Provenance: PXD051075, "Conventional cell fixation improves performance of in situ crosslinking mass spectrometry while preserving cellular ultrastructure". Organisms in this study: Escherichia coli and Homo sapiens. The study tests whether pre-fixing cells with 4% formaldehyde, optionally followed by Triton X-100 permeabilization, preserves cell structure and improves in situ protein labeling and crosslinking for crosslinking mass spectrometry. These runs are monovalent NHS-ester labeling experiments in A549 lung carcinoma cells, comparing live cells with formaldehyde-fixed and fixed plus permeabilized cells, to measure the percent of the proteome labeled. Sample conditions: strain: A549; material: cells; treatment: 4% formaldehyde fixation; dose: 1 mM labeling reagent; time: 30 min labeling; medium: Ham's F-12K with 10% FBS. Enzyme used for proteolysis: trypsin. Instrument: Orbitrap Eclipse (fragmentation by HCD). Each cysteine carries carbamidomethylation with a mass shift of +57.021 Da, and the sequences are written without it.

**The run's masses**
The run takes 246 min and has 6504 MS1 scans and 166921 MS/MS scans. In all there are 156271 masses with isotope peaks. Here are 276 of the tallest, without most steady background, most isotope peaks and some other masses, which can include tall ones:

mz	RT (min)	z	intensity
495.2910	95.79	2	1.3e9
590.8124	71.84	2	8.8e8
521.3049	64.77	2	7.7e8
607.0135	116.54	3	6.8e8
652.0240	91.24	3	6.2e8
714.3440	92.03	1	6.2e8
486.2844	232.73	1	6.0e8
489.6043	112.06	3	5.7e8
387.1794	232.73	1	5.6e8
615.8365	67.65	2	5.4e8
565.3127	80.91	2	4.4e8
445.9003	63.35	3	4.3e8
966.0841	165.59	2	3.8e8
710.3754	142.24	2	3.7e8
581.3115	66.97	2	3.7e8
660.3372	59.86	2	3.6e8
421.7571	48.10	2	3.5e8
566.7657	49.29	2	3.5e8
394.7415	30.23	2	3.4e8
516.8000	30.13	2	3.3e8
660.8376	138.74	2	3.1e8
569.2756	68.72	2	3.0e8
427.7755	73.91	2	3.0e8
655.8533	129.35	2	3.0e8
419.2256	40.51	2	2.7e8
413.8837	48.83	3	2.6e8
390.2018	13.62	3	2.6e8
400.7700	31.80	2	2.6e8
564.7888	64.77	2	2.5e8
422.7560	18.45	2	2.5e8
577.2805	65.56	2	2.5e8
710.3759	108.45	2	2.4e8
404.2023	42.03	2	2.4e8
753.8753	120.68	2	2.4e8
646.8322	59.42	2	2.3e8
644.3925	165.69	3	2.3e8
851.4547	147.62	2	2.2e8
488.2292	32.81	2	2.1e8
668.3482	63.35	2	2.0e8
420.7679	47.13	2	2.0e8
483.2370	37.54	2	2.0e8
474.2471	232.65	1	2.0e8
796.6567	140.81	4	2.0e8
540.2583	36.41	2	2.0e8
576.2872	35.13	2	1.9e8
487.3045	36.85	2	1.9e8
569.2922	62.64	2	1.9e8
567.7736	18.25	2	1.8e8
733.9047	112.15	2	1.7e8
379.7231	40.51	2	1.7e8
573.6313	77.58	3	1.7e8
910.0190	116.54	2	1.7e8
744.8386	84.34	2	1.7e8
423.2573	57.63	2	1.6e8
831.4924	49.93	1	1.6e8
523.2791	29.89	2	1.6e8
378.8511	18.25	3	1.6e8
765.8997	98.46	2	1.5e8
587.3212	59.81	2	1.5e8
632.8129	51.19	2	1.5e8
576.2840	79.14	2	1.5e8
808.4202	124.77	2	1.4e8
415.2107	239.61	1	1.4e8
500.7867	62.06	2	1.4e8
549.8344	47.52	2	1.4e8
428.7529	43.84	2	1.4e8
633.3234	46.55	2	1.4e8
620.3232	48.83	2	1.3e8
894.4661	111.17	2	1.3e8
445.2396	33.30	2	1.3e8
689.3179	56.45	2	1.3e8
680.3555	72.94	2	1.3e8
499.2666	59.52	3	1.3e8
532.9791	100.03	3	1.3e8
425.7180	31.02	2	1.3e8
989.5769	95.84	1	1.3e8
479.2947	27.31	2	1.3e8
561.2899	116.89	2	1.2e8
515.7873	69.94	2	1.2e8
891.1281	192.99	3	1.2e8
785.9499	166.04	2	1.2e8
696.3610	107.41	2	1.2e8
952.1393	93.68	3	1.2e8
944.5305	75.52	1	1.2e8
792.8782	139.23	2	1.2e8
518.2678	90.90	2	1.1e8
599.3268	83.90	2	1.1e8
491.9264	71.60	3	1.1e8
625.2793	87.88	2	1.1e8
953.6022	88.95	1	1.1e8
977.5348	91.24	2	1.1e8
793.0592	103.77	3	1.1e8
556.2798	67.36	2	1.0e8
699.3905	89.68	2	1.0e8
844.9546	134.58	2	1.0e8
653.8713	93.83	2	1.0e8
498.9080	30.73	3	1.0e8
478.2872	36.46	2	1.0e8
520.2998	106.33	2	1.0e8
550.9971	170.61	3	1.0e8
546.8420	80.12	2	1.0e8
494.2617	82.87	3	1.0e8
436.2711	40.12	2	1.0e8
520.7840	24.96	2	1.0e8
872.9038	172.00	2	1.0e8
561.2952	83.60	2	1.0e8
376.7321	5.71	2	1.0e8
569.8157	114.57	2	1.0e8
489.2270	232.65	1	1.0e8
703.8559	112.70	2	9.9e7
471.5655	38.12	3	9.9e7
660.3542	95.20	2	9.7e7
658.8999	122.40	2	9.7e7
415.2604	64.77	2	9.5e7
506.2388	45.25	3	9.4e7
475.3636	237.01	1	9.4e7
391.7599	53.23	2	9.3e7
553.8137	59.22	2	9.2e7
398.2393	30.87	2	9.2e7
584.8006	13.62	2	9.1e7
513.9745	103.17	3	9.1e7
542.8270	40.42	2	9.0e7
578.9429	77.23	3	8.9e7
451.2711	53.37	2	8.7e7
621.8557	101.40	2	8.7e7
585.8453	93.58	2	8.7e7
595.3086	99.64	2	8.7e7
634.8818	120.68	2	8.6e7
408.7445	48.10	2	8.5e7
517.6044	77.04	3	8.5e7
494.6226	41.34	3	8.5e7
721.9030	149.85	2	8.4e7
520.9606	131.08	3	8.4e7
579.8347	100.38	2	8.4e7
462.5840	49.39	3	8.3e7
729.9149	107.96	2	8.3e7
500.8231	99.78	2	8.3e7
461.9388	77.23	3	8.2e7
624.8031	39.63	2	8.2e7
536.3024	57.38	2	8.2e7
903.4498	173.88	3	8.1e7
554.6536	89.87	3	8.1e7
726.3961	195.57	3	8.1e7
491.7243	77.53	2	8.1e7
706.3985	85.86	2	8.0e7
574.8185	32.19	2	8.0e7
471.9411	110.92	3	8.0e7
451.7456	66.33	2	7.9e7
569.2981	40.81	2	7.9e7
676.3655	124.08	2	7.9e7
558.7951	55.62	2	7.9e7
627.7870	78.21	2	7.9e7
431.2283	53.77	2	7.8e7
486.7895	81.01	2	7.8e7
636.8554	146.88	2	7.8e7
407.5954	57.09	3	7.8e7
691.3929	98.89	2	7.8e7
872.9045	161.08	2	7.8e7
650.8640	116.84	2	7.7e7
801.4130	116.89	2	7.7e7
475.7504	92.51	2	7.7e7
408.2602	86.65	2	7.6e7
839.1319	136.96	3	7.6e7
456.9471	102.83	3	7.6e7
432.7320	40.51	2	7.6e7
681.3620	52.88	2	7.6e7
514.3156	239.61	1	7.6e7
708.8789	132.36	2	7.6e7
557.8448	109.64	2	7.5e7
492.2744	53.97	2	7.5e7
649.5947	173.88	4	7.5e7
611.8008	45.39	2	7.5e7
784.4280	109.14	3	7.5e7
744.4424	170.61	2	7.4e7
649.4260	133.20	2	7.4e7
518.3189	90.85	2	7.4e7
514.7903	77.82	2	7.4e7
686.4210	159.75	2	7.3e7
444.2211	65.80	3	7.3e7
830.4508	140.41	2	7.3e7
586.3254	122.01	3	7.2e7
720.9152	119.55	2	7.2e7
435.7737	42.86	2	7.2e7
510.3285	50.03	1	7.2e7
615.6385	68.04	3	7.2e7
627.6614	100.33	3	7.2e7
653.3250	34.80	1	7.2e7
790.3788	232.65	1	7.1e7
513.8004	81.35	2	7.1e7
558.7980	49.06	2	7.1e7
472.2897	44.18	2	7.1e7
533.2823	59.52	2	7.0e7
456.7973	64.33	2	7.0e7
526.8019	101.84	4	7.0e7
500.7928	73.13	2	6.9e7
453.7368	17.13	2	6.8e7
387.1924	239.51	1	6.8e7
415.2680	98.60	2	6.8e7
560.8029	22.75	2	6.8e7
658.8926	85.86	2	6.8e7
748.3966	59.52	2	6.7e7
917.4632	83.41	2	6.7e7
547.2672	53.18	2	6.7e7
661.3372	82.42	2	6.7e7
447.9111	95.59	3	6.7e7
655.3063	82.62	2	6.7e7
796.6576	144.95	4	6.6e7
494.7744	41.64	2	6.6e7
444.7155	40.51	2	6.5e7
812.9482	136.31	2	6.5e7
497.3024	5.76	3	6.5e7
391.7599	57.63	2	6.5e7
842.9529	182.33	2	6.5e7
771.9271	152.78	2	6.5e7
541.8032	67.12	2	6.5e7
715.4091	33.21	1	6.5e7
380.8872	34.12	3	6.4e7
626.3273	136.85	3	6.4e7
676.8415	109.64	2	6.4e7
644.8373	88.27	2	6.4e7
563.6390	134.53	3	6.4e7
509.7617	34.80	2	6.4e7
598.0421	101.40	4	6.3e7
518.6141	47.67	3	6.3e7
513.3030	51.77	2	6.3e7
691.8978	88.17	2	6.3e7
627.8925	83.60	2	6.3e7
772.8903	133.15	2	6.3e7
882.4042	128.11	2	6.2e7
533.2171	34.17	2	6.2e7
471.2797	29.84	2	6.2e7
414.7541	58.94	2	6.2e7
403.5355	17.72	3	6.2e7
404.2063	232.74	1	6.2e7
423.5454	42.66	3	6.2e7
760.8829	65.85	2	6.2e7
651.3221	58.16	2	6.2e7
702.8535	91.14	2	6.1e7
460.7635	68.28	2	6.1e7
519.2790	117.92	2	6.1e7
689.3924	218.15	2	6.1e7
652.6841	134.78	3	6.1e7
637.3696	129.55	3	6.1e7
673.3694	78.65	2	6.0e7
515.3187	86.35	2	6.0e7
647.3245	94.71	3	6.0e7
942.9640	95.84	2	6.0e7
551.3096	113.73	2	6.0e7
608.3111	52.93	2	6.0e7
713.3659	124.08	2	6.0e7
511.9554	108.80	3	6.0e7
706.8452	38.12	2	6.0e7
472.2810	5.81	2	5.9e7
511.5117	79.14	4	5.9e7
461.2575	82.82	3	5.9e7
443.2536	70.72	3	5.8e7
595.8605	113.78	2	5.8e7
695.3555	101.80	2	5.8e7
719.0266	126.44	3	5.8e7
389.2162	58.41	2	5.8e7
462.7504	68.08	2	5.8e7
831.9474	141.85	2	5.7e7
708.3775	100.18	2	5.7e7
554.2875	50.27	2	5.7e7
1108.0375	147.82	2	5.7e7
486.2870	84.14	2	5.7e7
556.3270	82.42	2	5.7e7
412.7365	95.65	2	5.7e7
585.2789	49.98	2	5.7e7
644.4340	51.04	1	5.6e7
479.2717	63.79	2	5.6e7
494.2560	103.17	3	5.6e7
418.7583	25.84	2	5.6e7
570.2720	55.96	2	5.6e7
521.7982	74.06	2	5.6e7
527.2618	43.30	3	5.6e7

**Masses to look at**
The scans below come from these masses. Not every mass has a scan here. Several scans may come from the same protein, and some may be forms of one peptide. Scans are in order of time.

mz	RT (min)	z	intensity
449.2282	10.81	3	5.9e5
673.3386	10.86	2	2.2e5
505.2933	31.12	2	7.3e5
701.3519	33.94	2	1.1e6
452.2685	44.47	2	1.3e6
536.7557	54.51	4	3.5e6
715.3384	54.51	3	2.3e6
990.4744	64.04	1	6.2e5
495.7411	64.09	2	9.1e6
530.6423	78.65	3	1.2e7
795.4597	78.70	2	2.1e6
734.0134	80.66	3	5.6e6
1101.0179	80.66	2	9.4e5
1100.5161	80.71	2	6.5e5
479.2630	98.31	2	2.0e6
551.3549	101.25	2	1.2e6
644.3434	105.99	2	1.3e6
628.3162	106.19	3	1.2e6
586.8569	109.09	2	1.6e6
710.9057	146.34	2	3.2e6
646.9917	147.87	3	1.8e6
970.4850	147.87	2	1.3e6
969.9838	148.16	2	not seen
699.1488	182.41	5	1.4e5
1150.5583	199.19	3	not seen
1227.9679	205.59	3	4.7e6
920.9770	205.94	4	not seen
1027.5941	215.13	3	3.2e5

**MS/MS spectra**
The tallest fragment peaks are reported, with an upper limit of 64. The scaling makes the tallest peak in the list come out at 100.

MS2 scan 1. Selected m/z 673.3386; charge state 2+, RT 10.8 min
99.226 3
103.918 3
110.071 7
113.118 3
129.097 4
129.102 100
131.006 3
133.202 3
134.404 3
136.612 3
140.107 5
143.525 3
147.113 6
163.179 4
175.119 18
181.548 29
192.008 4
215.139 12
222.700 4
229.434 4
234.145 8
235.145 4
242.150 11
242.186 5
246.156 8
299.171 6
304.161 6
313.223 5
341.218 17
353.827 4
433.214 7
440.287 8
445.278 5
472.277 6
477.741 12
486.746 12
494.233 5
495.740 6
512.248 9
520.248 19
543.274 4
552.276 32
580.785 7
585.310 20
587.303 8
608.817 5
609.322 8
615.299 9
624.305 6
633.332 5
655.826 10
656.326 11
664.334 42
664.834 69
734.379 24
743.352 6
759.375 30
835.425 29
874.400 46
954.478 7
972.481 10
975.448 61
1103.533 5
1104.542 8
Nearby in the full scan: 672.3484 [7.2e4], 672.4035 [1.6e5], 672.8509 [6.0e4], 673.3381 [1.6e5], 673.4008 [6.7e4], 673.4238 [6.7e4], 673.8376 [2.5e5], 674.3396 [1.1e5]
Proposed peptides: {"ELKTDSSPNQAR": 0.99}
Source protein: Polypyrimidine tract-binding protein 1 (PTBP1, P26599)
Fragment ions: 175.12 = y1, 246.16 = y2, 585.31 = y5, 759.38 = y7, 874.40 = y8, 975.45 = y9, 1103.53 = y10, 552.28 = y10^2, 608.82 = y11^2, 472.28 = b4, 587.30 = b5, 543.27 = y10-H2O^2, 656.33 = b6-H2O, 743.35 = b7-H2O, 215.14 = a2, 664.33 = p-H2O^2, 242.19 = int. LK

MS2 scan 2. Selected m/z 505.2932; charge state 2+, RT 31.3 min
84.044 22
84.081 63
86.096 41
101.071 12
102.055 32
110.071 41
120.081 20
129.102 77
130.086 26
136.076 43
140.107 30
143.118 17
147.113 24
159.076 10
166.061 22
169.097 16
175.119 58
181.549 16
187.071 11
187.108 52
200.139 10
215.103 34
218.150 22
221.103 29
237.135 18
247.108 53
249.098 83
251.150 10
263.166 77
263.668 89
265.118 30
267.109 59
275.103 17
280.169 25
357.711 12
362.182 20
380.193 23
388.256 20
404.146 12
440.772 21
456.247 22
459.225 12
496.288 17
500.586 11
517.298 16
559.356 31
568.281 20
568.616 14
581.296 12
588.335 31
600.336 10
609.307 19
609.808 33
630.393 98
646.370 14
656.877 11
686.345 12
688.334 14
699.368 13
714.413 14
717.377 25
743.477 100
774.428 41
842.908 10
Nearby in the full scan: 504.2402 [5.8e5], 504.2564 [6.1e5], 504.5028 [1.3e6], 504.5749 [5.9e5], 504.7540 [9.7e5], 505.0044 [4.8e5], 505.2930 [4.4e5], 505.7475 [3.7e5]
Proposed peptides: {"EHLLQTLR": 0.90}
Source protein: Macrophage toxin (Z0250, A0A9Q7EEV5, Escherichia coli)
Fragment ions: 175.12 = y1, 630.39 = y5, 743.48 = y6, 440.77 = y7^2, 267.11 = b2, 380.19 = b3, 249.10 = b2-H2O, 362.18 = b3-H2O, 102.06 = a1, 496.29 = p-H2O^2, 84.04 = immonium E-H2O, 86.10 = immonium L/I, 101.07 = immonium Q, 110.07 = immonium H

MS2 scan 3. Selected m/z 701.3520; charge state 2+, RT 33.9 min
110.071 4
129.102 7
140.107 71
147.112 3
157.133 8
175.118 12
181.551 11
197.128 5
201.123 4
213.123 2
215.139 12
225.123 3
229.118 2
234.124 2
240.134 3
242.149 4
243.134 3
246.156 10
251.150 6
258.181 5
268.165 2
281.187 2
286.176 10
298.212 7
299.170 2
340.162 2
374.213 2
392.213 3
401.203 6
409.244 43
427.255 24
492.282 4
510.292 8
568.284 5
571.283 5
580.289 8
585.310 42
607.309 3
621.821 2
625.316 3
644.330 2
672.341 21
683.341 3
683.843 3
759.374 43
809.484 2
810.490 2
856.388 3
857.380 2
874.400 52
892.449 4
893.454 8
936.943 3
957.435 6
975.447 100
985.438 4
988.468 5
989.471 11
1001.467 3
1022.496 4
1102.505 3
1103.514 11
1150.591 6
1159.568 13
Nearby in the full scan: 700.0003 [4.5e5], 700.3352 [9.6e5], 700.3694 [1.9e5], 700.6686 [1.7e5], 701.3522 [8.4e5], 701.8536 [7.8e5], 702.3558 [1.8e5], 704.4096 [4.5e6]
Compared with scan 1, the neutral mass is about 56.03 Da heavier. Recurring here: scan 1's y1, y2, y5, y7, y8 and y9. Shifted by that mass, divided by the ion's charge: scan 1's y10 to 1159.57, y10^2 to 580.29.
Proposed peptides: {"ELK(prop)TDSSPNQAR": 0.90}
Source protein: Polypyrimidine tract-binding protein 1 (PTBP1, P26599)
Fragment ions: 175.12 = y1, 246.16 = y2, 374.21 = y3, 585.31 = y5, 672.34 = y6, 759.37 = y7, 874.40 = y8, 975.45 = y9, 1159.57 = y10, 580.29 = y10^2, 243.13 = b2, 427.26 = b3, 568.28 = y5-NH3, 856.39 = y8-H2O, 857.38 = y8-NH3, 957.44 = y9-H2O, 571.28 = y10-H2O^2, 225.12 = b2-H2O, 409.24 = b3-H2O, 510.29 = b4-H2O, 625.32 = b5-H2O, 215.14 = a2, 258.18 = int. K(prop)T-CO, 268.17 = int. K(prop)T-H2O, 286.18 = int. K(prop)T, 298.21 = int. LK(prop), 340.16 = int. PNQ, 401.20 = int. K(prop)TD

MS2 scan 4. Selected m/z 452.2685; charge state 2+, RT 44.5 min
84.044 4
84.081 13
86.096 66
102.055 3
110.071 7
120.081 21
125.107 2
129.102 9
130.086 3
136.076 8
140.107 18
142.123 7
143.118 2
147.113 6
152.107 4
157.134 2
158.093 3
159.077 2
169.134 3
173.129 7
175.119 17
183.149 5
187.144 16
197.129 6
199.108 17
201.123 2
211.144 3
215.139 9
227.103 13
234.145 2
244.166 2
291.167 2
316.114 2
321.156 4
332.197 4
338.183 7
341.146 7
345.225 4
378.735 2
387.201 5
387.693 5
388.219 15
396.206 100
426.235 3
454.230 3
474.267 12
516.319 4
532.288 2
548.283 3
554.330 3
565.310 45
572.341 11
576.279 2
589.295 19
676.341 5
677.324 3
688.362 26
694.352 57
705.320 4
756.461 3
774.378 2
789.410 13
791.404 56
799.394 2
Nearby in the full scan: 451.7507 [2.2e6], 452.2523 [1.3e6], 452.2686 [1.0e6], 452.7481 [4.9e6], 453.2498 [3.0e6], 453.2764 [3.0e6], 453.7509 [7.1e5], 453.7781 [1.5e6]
Proposed peptides: {"FK(prop)K(prop)PGSK": 0.40}
Source protein: Polypyrimidine tract-binding protein 1 (PTBP1, P26599) (or a close relative), if the peptide is right
Fragment ions: 147.11 = y1, 234.15 = y2, 291.17 = y3, 388.22 = y4, 572.34 = y5, 756.46 = y6, 378.74 = y6^2, 332.20 = b2, 516.32 = b3, 129.10 = y1-H2O, 130.09 = y1-NH3, 554.33 = y5-H2O, 84.08 = immonium K-NH3, 120.08 = immonium F

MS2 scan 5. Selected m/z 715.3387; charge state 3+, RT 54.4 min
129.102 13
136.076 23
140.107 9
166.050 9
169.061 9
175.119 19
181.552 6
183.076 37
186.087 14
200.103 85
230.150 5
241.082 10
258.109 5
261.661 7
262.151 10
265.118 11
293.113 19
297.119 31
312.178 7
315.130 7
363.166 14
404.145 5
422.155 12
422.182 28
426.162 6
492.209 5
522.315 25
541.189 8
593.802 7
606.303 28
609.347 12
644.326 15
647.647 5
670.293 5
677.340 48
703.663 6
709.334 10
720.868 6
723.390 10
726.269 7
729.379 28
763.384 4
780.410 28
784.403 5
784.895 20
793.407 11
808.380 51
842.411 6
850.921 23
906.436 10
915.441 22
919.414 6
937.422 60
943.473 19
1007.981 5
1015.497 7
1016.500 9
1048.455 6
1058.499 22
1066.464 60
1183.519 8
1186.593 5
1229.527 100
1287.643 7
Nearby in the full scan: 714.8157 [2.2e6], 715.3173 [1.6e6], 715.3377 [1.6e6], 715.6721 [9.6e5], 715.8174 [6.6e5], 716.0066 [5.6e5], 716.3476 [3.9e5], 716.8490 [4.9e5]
Proposed peptides: {"EGQEDQGLTKDYGNSPLHR": 0.99}
Source protein: Polypyrimidine tract-binding protein 1 (PTBP1, P26599)
Fragment ions: 175.12 = y1, 312.18 = y2, 522.32 = y4, 261.66 = y4^2, 609.35 = y5, 723.39 = y6, 780.41 = y7, 943.47 = y8, 1058.50 = y9, 1186.59 = y10, 593.80 = y10^2, 1287.64 = y11, 644.33 = y11^2, 729.38 = y13^2, 793.41 = y14^2, 850.92 = y15^2, 915.44 = y16^2, 1007.98 = y18^2, 315.13 = b3, 763.38 = y7-NH3, 720.87 = y13-NH3^2, 784.40 = y14-H2O^2, 784.90 = y14-NH3^2, 842.41 = y15-NH3^2, 906.44 = y16-H2O^2, 169.06 = b2-H2O, 297.12 = b3-H2O, 426.16 = b4-H2O, 541.19 = b5-H2O, 726.27 = b7-H2O, 1183.52 = b11-H2O, 709.33 = p-H2O^3, 136.08 = immonium Y

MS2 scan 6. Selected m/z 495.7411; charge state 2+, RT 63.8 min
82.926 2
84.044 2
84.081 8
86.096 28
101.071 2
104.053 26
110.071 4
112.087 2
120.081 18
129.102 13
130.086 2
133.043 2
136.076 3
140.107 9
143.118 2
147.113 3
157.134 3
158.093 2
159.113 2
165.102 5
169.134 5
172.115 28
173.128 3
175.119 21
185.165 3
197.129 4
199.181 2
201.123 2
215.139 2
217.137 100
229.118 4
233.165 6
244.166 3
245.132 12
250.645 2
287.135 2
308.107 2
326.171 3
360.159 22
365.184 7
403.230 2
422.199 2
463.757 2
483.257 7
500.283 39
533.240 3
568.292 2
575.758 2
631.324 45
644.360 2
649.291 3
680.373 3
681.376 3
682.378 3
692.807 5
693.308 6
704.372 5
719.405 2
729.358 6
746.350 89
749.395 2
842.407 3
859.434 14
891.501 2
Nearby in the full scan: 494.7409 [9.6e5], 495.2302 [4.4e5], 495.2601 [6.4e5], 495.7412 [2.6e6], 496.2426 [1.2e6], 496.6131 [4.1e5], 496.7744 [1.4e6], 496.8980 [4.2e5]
Proposed peptides: {"MIDMPVER": 0.99}
Source protein: RNA-binding protein with serine-rich domain 1 (RNPS1, Q15287)
Fragment ions: 175.12 = y1, 403.23 = y3, 500.28 = y4, 250.65 = y4^2, 631.32 = y5, 746.35 = y6, 859.43 = y7, 245.13 = b2, 360.16 = b3, 158.09 = y1-NH3, 287.14 = y2-NH3, 483.26 = y4-NH3, 842.41 = y7-NH3, 217.14 = a2, 169.13 = int. PV-CO, 197.13 = int. PV, 201.12 = int. ID-CO, 229.12 = int. ID, 326.17 = int. PVE, 84.04 = immonium E-H2O, 86.10 = immonium L/I, 104.05 = immonium M, 112.09 = immonium R-NH3

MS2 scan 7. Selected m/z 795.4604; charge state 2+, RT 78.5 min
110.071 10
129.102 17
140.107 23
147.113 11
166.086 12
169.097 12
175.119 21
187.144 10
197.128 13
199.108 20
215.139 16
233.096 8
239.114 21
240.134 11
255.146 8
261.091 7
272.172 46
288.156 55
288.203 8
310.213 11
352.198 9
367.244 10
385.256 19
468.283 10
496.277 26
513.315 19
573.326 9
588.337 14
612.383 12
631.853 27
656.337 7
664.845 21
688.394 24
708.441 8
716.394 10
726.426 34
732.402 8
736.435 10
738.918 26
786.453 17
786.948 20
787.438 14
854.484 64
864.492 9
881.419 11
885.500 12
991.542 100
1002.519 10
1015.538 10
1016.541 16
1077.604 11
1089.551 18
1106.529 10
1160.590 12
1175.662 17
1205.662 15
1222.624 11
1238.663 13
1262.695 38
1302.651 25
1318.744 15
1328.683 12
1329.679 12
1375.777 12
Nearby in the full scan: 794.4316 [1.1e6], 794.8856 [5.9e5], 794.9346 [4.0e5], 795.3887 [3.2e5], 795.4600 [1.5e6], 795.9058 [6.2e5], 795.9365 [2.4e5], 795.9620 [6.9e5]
Proposed peptides: {"ITLSK(prop)HQNVQLPR": 0.90}
Source protein: Polypyrimidine tract-binding protein 1 (PTBP1, P26599)
Fragment ions: 175.12 = y1, 272.17 = y2, 385.26 = y3, 513.32 = y4, 612.38 = y5, 726.43 = y6, 854.48 = y7, 991.54 = y8, 496.28 = y8^2, 1175.66 = y9, 588.34 = y9^2, 1262.70 = y10, 631.85 = y10^2, 1375.78 = y11, 688.39 = y11^2, 738.92 = y12^2, 215.14 = b2, 736.44 = b6, 864.49 = b7, 1077.60 = b9, 1205.66 = b10, 1318.74 = b11, 255.15 = y2-NH3, 367.24 = y3-H2O, 197.13 = b2-H2O, 310.21 = b3-H2O, 187.14 = a2, 708.44 = a6, 786.45 = p-H2O^2, 786.95 = p-NH3^2, 110.07 = immonium H

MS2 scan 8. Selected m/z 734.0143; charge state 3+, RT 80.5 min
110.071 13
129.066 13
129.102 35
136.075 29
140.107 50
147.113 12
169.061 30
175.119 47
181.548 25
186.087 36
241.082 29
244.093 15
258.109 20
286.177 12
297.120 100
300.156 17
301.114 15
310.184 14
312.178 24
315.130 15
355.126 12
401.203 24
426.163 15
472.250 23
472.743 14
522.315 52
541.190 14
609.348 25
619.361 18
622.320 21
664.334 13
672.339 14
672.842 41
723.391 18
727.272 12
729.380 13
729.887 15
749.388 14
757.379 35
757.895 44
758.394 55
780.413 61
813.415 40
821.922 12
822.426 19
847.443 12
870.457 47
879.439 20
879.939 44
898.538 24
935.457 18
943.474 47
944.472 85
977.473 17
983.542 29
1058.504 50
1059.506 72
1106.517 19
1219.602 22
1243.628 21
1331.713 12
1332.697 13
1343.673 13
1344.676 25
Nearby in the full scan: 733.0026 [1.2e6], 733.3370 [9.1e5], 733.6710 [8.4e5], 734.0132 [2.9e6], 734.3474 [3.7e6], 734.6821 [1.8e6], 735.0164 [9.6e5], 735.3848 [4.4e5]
Against scan 5, this peptide measures about 56.03 Da heavier. The peaks in common include that scan's y1, y2, y4, y5, y6, y7, y8 and y9. Shifted by that mass, divided by the ion's charge: scan 5's y11 to 1343.67, y11^2 to 672.34.
Proposed peptides: {"EGQEDQGLTK(prop)DYGNSPLHR": 0.90}
Source protein: Polypyrimidine tract-binding protein 1 (PTBP1, P26599)
Fragment ions: 175.12 = y1, 312.18 = y2, 522.32 = y4, 609.35 = y5, 723.39 = y6, 780.41 = y7, 943.47 = y8, 1058.50 = y9, 1343.67 = y11, 672.34 = y11^2, 315.13 = b3, 169.06 = b2-H2O, 297.12 = b3-H2O, 426.16 = b4-H2O, 541.19 = b5-H2O, 301.11 = int. DQG, 401.20 = int. TK(prop)D, 110.07 = immonium H, 136.08 = immonium Y

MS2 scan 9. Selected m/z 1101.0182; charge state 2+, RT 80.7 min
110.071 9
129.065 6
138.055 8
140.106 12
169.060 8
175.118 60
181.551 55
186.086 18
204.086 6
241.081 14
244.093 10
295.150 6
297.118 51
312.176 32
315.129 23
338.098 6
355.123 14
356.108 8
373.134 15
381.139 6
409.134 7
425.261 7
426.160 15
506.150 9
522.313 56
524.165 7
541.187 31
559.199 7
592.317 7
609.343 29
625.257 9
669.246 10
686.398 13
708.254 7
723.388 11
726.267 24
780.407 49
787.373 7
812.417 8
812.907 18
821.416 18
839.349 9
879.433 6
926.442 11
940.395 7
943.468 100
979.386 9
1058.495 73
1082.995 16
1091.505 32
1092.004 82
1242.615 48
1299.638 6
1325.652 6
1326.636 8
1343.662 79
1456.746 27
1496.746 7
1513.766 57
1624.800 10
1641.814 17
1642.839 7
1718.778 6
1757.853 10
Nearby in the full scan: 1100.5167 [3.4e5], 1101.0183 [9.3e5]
Proposed peptides: {"EGQEDQGLTK(prop)DYGNSPLHR isolated at M+1": 0.90}
Source protein: Polypyrimidine tract-binding protein 1 (PTBP1, P26599)
Fragment ions: 175.12 = y1, 312.18 = y2, 425.26 = y3, 522.31 = y4, 609.34 = y5, 723.39 = y6, 780.41 = y7, 943.47 = y8, 1058.50 = y9, 1242.62 = y10, 1343.66 = y11, 1456.75 = y12, 1513.77 = y13, 1641.81 = y14, 821.42 = y14^2, 315.13 = b3, 559.20 = b5, 295.15 = y2-NH3, 592.32 = y5-NH3, 926.44 = y8-NH3, 1325.65 = y11-H2O, 1326.64 = y11-NH3, 1496.75 = y13-NH3, 1624.80 = y14-NH3, 812.42 = y14-H2O^2, 812.91 = y14-NH3^2, 169.06 = b2-H2O, 297.12 = b3-H2O, 426.16 = b4-H2O, 541.19 = b5-H2O, 669.25 = b6-H2O, 726.27 = b7-H2O, 839.35 = b8-H2O, 940.40 = b9-H2O, 1091.51 = p-H2O^2, 1092.00 = p-NH3^2, 186.09 = int. GQ, 244.09 = int. DQ, 355.12 = int. QED-H2O, 373.13 = int. QED, 110.07 = immonium H

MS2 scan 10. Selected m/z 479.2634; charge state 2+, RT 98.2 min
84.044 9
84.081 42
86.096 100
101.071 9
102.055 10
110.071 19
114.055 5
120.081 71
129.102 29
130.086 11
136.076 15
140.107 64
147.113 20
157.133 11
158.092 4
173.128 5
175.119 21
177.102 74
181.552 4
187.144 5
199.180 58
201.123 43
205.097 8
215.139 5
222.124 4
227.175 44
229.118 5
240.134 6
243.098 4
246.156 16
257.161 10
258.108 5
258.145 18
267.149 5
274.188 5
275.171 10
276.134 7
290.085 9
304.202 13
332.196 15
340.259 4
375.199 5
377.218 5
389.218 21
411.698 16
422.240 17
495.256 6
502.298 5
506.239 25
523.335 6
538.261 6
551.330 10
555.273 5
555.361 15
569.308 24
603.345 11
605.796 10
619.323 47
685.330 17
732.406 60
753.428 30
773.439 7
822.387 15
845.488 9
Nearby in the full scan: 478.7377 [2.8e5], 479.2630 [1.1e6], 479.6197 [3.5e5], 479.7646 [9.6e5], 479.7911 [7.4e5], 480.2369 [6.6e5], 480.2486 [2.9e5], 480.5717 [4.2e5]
Proposed peptides: {"GFK(prop)FFQK": 0.90}
Source protein: Polypyrimidine tract-binding protein 1 (PTBP1, P26599)
Fragment ions: 147.11 = y1, 275.17 = y2, 422.24 = y3, 569.31 = y4, 753.43 = y5, 377.22 = y5^2, 205.10 = b2, 389.22 = b3, 129.10 = y1-H2O, 130.09 = y1-NH3, 257.16 = y2-H2O, 258.15 = y2-NH3, 177.10 = a2, 84.04 = immonium Q-NH3, 84.08 = immonium K-NH3, 101.07 = immonium Q, 120.08 = immonium F

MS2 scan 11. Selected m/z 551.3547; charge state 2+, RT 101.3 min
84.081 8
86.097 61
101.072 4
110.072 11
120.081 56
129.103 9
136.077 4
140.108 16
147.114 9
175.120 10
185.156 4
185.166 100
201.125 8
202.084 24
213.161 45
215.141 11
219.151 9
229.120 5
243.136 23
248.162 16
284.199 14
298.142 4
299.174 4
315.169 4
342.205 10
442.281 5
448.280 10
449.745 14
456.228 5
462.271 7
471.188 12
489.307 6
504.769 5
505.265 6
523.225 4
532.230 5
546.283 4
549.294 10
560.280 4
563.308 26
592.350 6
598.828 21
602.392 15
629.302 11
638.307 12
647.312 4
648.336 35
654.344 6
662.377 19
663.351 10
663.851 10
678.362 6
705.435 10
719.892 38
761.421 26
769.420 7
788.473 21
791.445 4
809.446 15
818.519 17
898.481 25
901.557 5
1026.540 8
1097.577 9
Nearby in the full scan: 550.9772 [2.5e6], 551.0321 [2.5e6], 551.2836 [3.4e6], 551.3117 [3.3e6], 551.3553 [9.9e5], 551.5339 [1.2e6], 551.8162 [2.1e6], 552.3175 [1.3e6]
Proposed peptides: {"VK(prop)ILFNK(prop)K": 0.60}
Source protein: Polypyrimidine tract-binding protein 1 (PTBP1, P26599), if the peptide is right
Fragment ions: 147.11 = y1, 592.35 = y4, 705.44 = y5, 818.52 = y6, 284.20 = b2, 129.10 = y1-H2O, 84.08 = immonium K-NH3, 86.10 = immonium L/I, 120.08 = immonium F

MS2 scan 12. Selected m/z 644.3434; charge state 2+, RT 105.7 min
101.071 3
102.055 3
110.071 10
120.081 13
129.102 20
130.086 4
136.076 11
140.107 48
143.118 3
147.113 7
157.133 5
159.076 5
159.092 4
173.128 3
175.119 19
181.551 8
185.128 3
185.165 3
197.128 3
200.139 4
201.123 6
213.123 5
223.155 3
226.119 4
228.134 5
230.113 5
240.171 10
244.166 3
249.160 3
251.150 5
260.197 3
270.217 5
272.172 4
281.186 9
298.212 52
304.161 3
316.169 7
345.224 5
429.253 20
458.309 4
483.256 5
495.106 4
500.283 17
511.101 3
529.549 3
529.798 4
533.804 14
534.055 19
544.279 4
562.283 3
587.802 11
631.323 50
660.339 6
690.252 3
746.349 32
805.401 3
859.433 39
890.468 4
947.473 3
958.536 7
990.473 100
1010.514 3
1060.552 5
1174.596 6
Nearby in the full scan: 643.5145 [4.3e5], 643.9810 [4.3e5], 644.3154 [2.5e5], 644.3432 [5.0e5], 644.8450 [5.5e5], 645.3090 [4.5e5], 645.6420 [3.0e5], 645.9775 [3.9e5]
Relative to scan 6, this peptide measures about 297.20 Da heavier. The peaks in common include that scan's y1, y4, y5, y6 and y7.
Proposed peptides: {"IK(prop)MIDMPVER": 0.90}
Source protein: RNA-binding protein with serine-rich domain 1 (RNPS1, Q15287)
Fragment ions: 175.12 = y1, 304.16 = y2, 500.28 = y4, 631.32 = y5, 316.17 = y5^2, 746.35 = y6, 859.43 = y7, 990.47 = y8, 1174.60 = y9, 587.80 = y9^2, 298.21 = b2, 429.25 = b3, 483.26 = y4-NH3, 281.19 = b2-NH3, 270.22 = a2, 197.13 = int. PV, 544.28 = int. K(prop)MID, 102.06 = immonium E

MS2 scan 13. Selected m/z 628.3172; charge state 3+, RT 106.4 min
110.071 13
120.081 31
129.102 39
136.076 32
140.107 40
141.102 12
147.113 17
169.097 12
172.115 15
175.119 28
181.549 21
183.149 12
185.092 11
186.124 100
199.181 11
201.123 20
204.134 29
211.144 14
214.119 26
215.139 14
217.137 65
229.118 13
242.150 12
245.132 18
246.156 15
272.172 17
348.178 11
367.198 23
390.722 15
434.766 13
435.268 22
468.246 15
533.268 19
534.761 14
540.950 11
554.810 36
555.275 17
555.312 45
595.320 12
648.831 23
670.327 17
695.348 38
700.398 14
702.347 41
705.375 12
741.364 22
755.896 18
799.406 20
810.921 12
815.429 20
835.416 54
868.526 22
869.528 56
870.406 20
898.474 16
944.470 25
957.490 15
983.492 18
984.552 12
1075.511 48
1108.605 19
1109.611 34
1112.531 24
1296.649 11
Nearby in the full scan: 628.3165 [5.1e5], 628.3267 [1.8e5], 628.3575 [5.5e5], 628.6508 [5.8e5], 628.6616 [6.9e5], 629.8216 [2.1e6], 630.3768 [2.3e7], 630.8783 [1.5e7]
Proposed peptides: {"NVTKDHIMEIFSTYGK": 0.99}
Source protein: RNA-binding protein with serine-rich domain 1 (RNPS1, Q15287)
Fragment ions: 147.11 = y1, 204.13 = y2, 367.20 = y3, 468.25 = y4, 555.28 = y5, 702.35 = y6, 815.43 = y7, 944.47 = y8, 1075.51 = y9, 835.42 = y14^2, 214.12 = b2, 695.35 = b6, 348.18 = b6^2, 534.76 = b9^2, 129.10 = y1-H2O, 186.12 = a2, 110.07 = immonium H, 120.08 = immonium F, 136.08 = immonium Y

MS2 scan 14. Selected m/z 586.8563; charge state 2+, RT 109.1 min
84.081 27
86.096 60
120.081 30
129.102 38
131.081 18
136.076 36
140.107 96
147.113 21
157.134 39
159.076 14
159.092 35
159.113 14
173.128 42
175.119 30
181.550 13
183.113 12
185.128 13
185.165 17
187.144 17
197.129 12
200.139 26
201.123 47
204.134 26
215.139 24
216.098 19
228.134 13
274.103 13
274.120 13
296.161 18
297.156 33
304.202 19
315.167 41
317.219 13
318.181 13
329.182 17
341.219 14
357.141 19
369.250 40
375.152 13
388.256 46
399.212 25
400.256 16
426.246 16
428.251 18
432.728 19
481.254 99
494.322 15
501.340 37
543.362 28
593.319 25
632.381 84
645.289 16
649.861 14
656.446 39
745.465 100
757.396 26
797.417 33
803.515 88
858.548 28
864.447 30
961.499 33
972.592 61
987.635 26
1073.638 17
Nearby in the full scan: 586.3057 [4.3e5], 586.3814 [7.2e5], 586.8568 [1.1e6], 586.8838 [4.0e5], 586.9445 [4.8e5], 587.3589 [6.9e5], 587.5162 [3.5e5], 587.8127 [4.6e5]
Proposed peptides: {"VTNLLMLK(prop)GK": 0.85}
Source protein: Polypyrimidine tract-binding protein 1 (PTBP1, P26599) (or a close relative)
Fragment ions: 147.11 = y1, 204.13 = y2, 388.26 = y3, 501.34 = y4, 632.38 = y5, 745.47 = y6, 858.55 = y7, 972.59 = y8, 1073.64 = y9, 201.12 = b2, 315.17 = b3, 428.25 = b4, 129.10 = y1-H2O, 183.11 = b2-H2O, 297.16 = b3-H2O, 173.13 = a2, 400.26 = a4, 329.18 = int. TNL, 341.22 = int. NLL, 84.08 = immonium K-NH3, 86.10 = immonium L/I

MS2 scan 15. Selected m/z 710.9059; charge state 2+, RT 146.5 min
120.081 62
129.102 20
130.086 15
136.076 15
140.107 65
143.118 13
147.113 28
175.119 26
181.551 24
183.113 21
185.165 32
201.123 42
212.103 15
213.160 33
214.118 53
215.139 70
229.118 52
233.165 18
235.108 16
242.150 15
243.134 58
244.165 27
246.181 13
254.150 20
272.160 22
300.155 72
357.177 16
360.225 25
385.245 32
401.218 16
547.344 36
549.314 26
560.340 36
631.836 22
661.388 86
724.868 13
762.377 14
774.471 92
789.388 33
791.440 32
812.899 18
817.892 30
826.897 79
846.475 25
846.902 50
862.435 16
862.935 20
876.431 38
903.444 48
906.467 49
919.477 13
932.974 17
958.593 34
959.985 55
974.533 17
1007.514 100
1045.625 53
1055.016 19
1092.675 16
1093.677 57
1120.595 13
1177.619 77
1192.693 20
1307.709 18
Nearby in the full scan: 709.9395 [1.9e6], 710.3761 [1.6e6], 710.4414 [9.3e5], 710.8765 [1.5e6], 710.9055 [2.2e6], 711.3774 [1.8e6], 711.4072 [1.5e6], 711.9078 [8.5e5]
Proposed peptides: {"IDFSK(prop)LTSLNVK": 0.90}
Source protein: Polypyrimidine tract-binding protein 1 (PTBP1, P26599) (or a close relative)
Fragment ions: 147.11 = y1, 246.18 = y2, 360.23 = y3, 560.34 = y5, 661.39 = y6, 774.47 = y7, 958.59 = y8, 1045.63 = y9, 1192.69 = y10, 1307.71 = y11, 229.12 = b2, 129.10 = y1-H2O, 130.09 = y1-NH3, 201.12 = a2, 385.25 = int. SK(prop)L, 120.08 = immonium F

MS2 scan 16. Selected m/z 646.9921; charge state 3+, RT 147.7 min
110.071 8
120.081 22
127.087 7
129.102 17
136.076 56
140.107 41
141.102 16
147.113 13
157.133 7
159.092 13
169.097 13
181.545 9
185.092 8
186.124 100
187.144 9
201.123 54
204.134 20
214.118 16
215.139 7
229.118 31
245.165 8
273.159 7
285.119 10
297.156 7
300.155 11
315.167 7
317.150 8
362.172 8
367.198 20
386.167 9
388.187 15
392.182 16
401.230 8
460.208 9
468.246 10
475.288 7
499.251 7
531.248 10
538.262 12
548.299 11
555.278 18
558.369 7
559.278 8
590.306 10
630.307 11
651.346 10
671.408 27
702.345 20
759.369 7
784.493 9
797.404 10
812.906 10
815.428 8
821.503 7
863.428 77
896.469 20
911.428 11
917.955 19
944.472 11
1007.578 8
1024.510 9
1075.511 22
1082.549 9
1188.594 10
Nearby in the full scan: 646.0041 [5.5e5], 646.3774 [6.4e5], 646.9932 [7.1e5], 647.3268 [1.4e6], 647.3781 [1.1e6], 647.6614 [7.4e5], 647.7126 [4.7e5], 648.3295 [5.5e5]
Compared with scan 13, the neutral mass is about 56.02 Da heavier. The peaks in common include scan 13's y2, y3, y4, y5, y6, y7, y8 and y9. Moved by the same mass, divided by the ion's charge: scan 13's y14^2 to 863.43.
Proposed peptides: {"NVTK(prop)DHIMEIFSTYGK": 0.90}
Source protein: RNA-binding protein with serine-rich domain 1 (RNPS1, Q15287)
Fragment ions: 147.11 = y1, 204.13 = y2, 367.20 = y3, 468.25 = y4, 555.28 = y5, 702.35 = y6, 815.43 = y7, 944.47 = y8, 1075.51 = y9, 538.26 = y9^2, 1188.59 = y10, 812.91 = y13^2, 863.43 = y14^2, 214.12 = b2, 315.17 = b3, 129.10 = y1-H2O, 297.16 = b3-H2O, 186.12 = a2, 201.12 = int. VT, 300.16 = int. K(prop)D, 110.07 = immonium H, 120.08 = immonium F, 136.08 = immonium Y

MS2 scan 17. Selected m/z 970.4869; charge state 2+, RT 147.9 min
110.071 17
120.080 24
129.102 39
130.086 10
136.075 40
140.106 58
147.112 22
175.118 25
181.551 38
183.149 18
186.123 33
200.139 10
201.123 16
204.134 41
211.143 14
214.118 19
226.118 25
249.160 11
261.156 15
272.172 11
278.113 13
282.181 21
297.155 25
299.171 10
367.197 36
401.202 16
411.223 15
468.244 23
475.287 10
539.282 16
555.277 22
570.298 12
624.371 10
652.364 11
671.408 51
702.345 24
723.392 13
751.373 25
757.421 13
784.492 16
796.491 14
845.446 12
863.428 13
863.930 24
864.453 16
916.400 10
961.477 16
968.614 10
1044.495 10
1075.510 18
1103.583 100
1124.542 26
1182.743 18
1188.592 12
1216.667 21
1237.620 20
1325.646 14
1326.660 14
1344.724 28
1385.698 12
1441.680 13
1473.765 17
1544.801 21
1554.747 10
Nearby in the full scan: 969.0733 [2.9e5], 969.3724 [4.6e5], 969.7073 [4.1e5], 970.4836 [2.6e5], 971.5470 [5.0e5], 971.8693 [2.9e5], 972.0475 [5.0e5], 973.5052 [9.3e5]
Proposed peptides: {"NVTK(prop)DHIMEIFSTYGK isolated at M+1": 0.90}
Source protein: RNA-binding protein with serine-rich domain 1 (RNPS1, Q15287)
Fragment ions: 147.11 = y1, 204.13 = y2, 367.20 = y3, 468.24 = y4, 555.28 = y5, 702.35 = y6, 1075.51 = y9, 1188.59 = y10, 1325.65 = y11, 863.43 = y14^2, 214.12 = b2, 751.37 = b6, 864.45 = b7, 1124.54 = b9, 1237.62 = b10, 129.10 = y1-H2O, 130.09 = y1-NH3, 297.16 = b3-H2O, 1554.75 = b13-H2O, 186.12 = a2, 961.48 = p-NH3^2, 401.20 = int. TK(prop)D, 110.07 = immonium H, 120.08 = immonium F, 136.08 = immonium Y, 863.93 = y14^2+i, 1326.66 = y11+i

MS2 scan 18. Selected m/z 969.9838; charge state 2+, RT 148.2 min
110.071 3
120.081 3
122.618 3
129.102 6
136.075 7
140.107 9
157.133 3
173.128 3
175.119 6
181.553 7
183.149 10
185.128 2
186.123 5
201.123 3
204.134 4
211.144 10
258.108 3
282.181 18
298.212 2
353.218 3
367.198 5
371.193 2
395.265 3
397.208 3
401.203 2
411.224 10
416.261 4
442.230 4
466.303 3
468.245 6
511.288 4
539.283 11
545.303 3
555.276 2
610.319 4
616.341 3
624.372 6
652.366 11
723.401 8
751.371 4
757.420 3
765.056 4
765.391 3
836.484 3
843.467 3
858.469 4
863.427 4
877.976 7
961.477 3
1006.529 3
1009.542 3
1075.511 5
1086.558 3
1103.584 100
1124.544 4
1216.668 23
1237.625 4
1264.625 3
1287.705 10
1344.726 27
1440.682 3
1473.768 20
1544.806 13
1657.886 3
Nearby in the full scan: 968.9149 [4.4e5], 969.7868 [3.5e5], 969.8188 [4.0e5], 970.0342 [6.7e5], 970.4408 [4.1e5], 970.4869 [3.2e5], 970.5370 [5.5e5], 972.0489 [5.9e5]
Proposed peptides: {"NVTK(prop)DHIMEIFSTYGK": 0.25}
Source protein: RNA-binding protein with serine-rich domain 1 (RNPS1, Q15287), if the peptide is right
Fragment ions: 204.13 = y2, 367.20 = y3, 468.25 = y4, 555.28 = y5, 1075.51 = y9, 1440.68 = y12, 863.43 = y14^2, 751.37 = b6, 1124.54 = b9, 1237.63 = b10, 129.10 = y1-H2O, 186.12 = a2, 961.48 = p-NH3^2, 110.07 = immonium H, 120.08 = immonium F, 136.08 = immonium Y

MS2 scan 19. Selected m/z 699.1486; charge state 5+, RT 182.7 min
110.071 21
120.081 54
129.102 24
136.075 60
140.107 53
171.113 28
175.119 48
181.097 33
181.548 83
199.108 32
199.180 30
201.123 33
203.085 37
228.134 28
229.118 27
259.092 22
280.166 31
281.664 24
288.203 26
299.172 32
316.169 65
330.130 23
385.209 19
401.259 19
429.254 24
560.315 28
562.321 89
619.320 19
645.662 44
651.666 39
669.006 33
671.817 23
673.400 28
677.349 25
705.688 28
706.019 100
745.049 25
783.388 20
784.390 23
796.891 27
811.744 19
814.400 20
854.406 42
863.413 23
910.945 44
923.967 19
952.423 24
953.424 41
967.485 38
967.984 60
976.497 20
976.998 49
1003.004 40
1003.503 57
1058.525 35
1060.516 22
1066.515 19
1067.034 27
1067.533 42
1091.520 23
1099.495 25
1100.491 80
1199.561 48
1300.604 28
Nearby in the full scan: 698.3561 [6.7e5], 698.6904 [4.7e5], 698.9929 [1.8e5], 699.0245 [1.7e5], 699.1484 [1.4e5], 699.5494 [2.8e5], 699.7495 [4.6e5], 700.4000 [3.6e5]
Proposed peptides: {"MALIQMGSVEEAVQALIDLHNHDLGEN(deam)HHLR": 0.99}
Source protein: Polypyrimidine tract-binding protein 1 (PTBP1, P26599)
Fragment ions: 175.12 = y1, 288.20 = y2, 562.32 = y4, 281.66 = y4^2, 677.35 = y5, 863.41 = y7, 976.50 = y8, 1091.52 = y9, 671.82 = y11^2, 796.89 = y13^2, 854.41 = y14^2, 910.95 = y15^2, 967.49 = y16^2, 1003.00 = y17^2, 669.01 = y17^3, 1067.03 = y18^2, 203.09 = b2, 316.17 = b3, 429.25 = b4, 1060.52 = b10, 1058.53 = y18-NH3^2, 814.40 = b8-H2O, 401.26 = a4, 299.17 = int. AVQ, 330.13 = int. EEA, 110.07 = immonium H, 967.98 = y16^2+i, 1003.50 = y17^2+i, 1067.53 = y18^2+i

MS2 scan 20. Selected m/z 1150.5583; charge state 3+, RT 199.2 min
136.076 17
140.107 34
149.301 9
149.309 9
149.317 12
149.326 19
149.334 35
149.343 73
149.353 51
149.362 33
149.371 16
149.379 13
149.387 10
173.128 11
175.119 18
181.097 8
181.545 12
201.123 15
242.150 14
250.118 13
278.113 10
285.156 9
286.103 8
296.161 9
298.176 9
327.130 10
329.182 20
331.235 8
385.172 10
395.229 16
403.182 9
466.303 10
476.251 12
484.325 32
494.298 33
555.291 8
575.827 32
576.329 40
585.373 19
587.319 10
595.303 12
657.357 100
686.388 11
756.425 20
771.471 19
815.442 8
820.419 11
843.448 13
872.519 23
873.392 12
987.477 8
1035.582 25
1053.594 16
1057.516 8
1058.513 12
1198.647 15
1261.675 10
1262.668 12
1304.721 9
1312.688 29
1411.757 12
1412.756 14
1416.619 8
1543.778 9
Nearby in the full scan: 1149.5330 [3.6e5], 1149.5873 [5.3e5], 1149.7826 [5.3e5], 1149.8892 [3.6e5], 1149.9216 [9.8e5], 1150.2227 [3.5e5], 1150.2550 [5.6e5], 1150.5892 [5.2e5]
Proposed peptides: {"GK(prop)NQAFIEMNTEEAANTMVNYYTSVTPVLR isolated at M+2": 0.40}
Source protein: Polypyrimidine tract-binding protein 1 (PTBP1, P26599), if the peptide is right
Fragment ions: 175.12 = y1, 484.33 = y4, 585.37 = y5, 771.47 = y7, 872.52 = y8, 1035.58 = y9, 1198.65 = y10, 1312.69 = y11, 1411.76 = y12, 242.15 = b2, 555.29 = b5, 815.44 = b7, 1057.52 = b9-H2O, 298.18 = int. VTP, 136.08 = immonium Y, 1058.51 = b9-H2O+i, 1412.76 = y12+i

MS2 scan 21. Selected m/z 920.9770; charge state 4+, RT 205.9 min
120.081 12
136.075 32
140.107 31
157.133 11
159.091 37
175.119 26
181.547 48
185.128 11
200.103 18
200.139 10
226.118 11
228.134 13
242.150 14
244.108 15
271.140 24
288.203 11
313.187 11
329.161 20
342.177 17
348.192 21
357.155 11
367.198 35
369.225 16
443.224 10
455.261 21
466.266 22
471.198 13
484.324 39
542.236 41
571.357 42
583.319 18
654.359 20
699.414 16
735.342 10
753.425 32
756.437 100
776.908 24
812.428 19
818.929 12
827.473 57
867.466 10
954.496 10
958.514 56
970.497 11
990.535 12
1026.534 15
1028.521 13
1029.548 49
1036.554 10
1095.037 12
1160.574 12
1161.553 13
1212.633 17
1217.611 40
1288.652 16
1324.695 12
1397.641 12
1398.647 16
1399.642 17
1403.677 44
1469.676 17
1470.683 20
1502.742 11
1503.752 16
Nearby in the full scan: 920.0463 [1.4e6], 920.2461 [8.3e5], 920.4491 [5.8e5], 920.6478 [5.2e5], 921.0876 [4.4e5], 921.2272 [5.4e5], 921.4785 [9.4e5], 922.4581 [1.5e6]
Proposed peptides: {"AQAALQAVNSVQSGNLALAASAAAVDAGMAMAGQSPVLR": 0.99}
Source protein: Polypyrimidine tract-binding protein 1 (PTBP1, P26599)
Fragment ions: 175.12 = y1, 288.20 = y2, 484.32 = y4, 571.36 = y5, 699.41 = y6, 756.44 = y7, 827.47 = y8, 958.51 = y9, 1029.55 = y10, 1217.61 = y12, 1288.65 = y13, 1403.68 = y14, 1502.74 = y15, 200.10 = b2, 271.14 = b3, 342.18 = b4, 455.26 = b5, 583.32 = b6, 654.36 = b7, 753.43 = b8, 867.47 = b9, 954.50 = b10, 157.13 = int. AL-CO, 185.13 = int. AL, 200.14 = int. VQ-CO, 228.13 = int. VQ, 242.15 = int. LQ, 313.19 = int. ALQ, 1503.75 = y15+i

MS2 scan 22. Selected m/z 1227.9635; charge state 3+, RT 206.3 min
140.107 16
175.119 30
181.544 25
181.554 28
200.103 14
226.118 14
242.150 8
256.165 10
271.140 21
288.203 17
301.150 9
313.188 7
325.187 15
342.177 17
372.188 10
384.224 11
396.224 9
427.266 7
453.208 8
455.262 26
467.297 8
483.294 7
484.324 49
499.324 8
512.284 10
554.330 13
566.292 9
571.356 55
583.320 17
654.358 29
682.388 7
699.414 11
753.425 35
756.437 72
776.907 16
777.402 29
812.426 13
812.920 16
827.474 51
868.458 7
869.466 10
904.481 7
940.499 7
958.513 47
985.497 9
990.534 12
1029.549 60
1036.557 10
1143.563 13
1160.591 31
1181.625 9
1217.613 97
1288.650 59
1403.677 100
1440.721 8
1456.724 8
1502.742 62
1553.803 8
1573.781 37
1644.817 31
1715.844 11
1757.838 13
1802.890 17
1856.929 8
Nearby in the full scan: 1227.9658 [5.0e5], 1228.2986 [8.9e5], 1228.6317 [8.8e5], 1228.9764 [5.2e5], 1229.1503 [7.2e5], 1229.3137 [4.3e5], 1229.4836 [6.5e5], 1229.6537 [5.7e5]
Against scan 21, this peptide measures about 0.99 Da heavier. The peaks in common include that scan's y7, y8, y9, y10, y12, y13, y14 and y15. Moved by the same mass: that scan's b9 to 868.46.
Proposed peptides: {"AQAALQAVN(deam)SVQSGNLALAASAAAVDAGMAMAGQSPVLR": 0.70, "AQAALQAVNSVQSGN(deam)LALAASAAAVDAGMAMAGQSPVLR": 0.25}
Source protein: Polypyrimidine tract-binding protein 1 (PTBP1, P26599)
Fragment ions, taking the likeliest candidate: 175.12 = y1, 288.20 = y2, 484.32 = y4, 571.36 = y5, 699.41 = y6, 756.44 = y7, 827.47 = y8, 958.51 = y9, 1029.55 = y10, 1160.59 = y11, 1217.61 = y12, 1288.65 = y13, 1403.68 = y14, 1502.74 = y15, 1573.78 = y16, 1644.82 = y17, 1715.84 = y18, 1802.89 = y19, 200.10 = b2, 271.14 = b3, 342.18 = b4, 455.26 = b5, 583.32 = b6, 654.36 = b7, 753.43 = b8, 868.46 = b9, 1440.72 = b15, 1553.80 = b16, 467.30 = y4-NH3, 554.33 = y5-NH3, 682.39 = y6-NH3, 940.50 = y9-H2O, 1143.56 = y11-NH3, 1456.72 = y31-NH3^2, 566.29 = b6-NH3, 427.27 = a5, 242.15 = int. LQ, 256.17 = int. AAL, 301.15 = int. AASA, 313.19 = int. ALQ, 372.19 = int. VQSG, 384.22 = int. QAAL

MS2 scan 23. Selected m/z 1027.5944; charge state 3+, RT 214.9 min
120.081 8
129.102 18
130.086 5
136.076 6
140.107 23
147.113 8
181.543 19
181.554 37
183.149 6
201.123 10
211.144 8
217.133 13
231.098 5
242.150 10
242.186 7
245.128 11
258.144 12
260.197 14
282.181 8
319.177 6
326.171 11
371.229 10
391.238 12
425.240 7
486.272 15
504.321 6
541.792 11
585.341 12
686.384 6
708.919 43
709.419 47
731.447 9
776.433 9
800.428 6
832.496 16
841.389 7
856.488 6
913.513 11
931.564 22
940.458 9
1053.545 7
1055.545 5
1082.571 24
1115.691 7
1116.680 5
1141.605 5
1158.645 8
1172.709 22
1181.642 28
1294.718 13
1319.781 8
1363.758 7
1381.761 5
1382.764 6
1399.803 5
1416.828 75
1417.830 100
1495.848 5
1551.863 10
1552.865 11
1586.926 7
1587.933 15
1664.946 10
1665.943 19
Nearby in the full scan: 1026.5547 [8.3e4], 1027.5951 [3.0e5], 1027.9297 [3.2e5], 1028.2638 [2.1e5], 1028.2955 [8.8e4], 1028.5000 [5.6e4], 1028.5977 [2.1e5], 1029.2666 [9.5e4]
Proposed peptides: {"KLPIDVTEGEVISLGLPFGK(prop)VTNLLMLK": 0.90}
Source protein: Polypyrimidine tract-binding protein 1 (PTBP1, P26599)
Fragment ions: 147.11 = y1, 260.20 = y2, 391.24 = y3, 504.32 = y4, 731.45 = y6, 832.50 = y7, 931.56 = y8, 1115.69 = y9, 1172.71 = y10, 1319.78 = y11, 1416.83 = y12, 708.92 = y12^2, 1586.93 = y14, 242.19 = b2, 1082.57 = b10, 541.79 = b10^2, 1181.64 = b11, 1294.72 = b12, 1381.76 = b13, 1551.86 = b15, 776.43 = b15^2, 1664.95 = b16, 129.10 = y1-H2O, 130.09 = y1-NH3, 1399.80 = y12-NH3, 1363.76 = b13-H2O, 183.15 = int. LP-CO, 201.12 = int. VT, 211.14 = int. LP, 217.13 = int. PF-CO, 231.10 = int. TE, 242.15 = int. GK(prop), 245.13 = int. PF, 258.14 = int. SLG, 326.17 = int. PID, 371.23 = int. ISLG, 425.24 = int. PIDV, 486.27 = int. PFGK(prop), 585.34 = int. PFGK(prop)V, 686.38 = int. PFGK(prop)VT, 120.08 = immonium F, 709.42 = y12^2+i, 1382.76 = b13+i, 1417.83 = y12+i, 1552.87 = b15+i, 1665.94 = b16+i

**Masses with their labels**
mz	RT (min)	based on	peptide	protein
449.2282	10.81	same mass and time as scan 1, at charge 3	ELKTDSSPNQAR	PTBP1
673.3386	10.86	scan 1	ELKTDSSPNQAR	PTBP1
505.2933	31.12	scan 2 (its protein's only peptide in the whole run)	EHLLQTLR	Macrophage toxin (A0A9Q7EEV5) (rests on one peptide)
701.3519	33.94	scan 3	ELK(prop)TDSSPNQAR	PTBP1
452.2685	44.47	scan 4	FK(prop)K(prop)PGSK (only a guess)	PTBP1 (or a close relative), if the peptide is right
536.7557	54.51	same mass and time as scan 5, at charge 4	EGQEDQGLTKDYGNSPLHR	PTBP1
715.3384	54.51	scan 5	EGQEDQGLTKDYGNSPLHR	PTBP1
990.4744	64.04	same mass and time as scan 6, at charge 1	MIDMPVER	RNPS1
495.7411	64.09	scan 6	MIDMPVER	RNPS1
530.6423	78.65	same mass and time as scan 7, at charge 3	ITLSK(prop)HQNVQLPR	PTBP1
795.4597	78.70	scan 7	ITLSK(prop)HQNVQLPR	PTBP1
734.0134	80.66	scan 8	EGQEDQGLTK(prop)DYGNSPLHR	PTBP1
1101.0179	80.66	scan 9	EGQEDQGLTK(prop)DYGNSPLHR isolated at M+1	PTBP1
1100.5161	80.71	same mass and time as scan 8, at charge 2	EGQEDQGLTK(prop)DYGNSPLHR	PTBP1
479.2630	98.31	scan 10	GFK(prop)FFQK	PTBP1
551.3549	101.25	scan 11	VK(prop)ILFNK(prop)K (uncertain)	PTBP1, if the peptide is right
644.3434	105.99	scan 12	IK(prop)MIDMPVER	RNPS1
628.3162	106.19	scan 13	NVTKDHIMEIFSTYGK	RNPS1
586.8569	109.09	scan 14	VTNLLMLK(prop)GK	PTBP1 (or a close relative)
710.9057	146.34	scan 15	IDFSK(prop)LTSLNVK	PTBP1 (or a close relative)
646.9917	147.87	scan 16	NVTK(prop)DHIMEIFSTYGK	RNPS1
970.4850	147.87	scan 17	NVTK(prop)DHIMEIFSTYGK isolated at M+1	RNPS1
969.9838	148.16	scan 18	NVTK(prop)DHIMEIFSTYGK (only a guess)	RNPS1, if the peptide is right
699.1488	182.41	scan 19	MALIQMGSVEEAVQALIDLHNHDLGEN(deam)HHLR	PTBP1
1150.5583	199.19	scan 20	GK(prop)NQAFIEMNTEEAANTMVNYYTSVTPVLR isolated at M+2 (only a guess)	PTBP1, if the peptide is right
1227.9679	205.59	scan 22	AQAALQAVN(deam)SVQSGNLALAASAAAVDAGMAMAGQSPVLR (site uncertain)	PTBP1
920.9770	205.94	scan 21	AQAALQAVNSVQSGNLALAASAAAVDAGMAMAGQSPVLR	PTBP1
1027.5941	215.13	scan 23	KLPIDVTEGEVISLGLPFGK(prop)VTNLLMLK	PTBP1

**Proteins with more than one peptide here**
- Scans 1, 3, 5, 7, 8, 9, 10, 14, 15, 19, 21, 22 and 23: 9 peptides of Polypyrimidine tract-binding protein 1 (PTBP1, P26599). These scans cover residues 65-94, 135-185, 255-266, 432-463, 509-515 and 519-549 of its 557 residues. 2 of the peptides could also come from a close relative. Scans 4, 11 and 20 may belong here too.
- Scans 6, 12, 13, 16 and 17: 3 peptides of RNA-binding protein with serine-rich domain 1 (RNPS1, Q15287). These scans cover residues 171-196 of its 305 residues. Scan 18 may belong here too.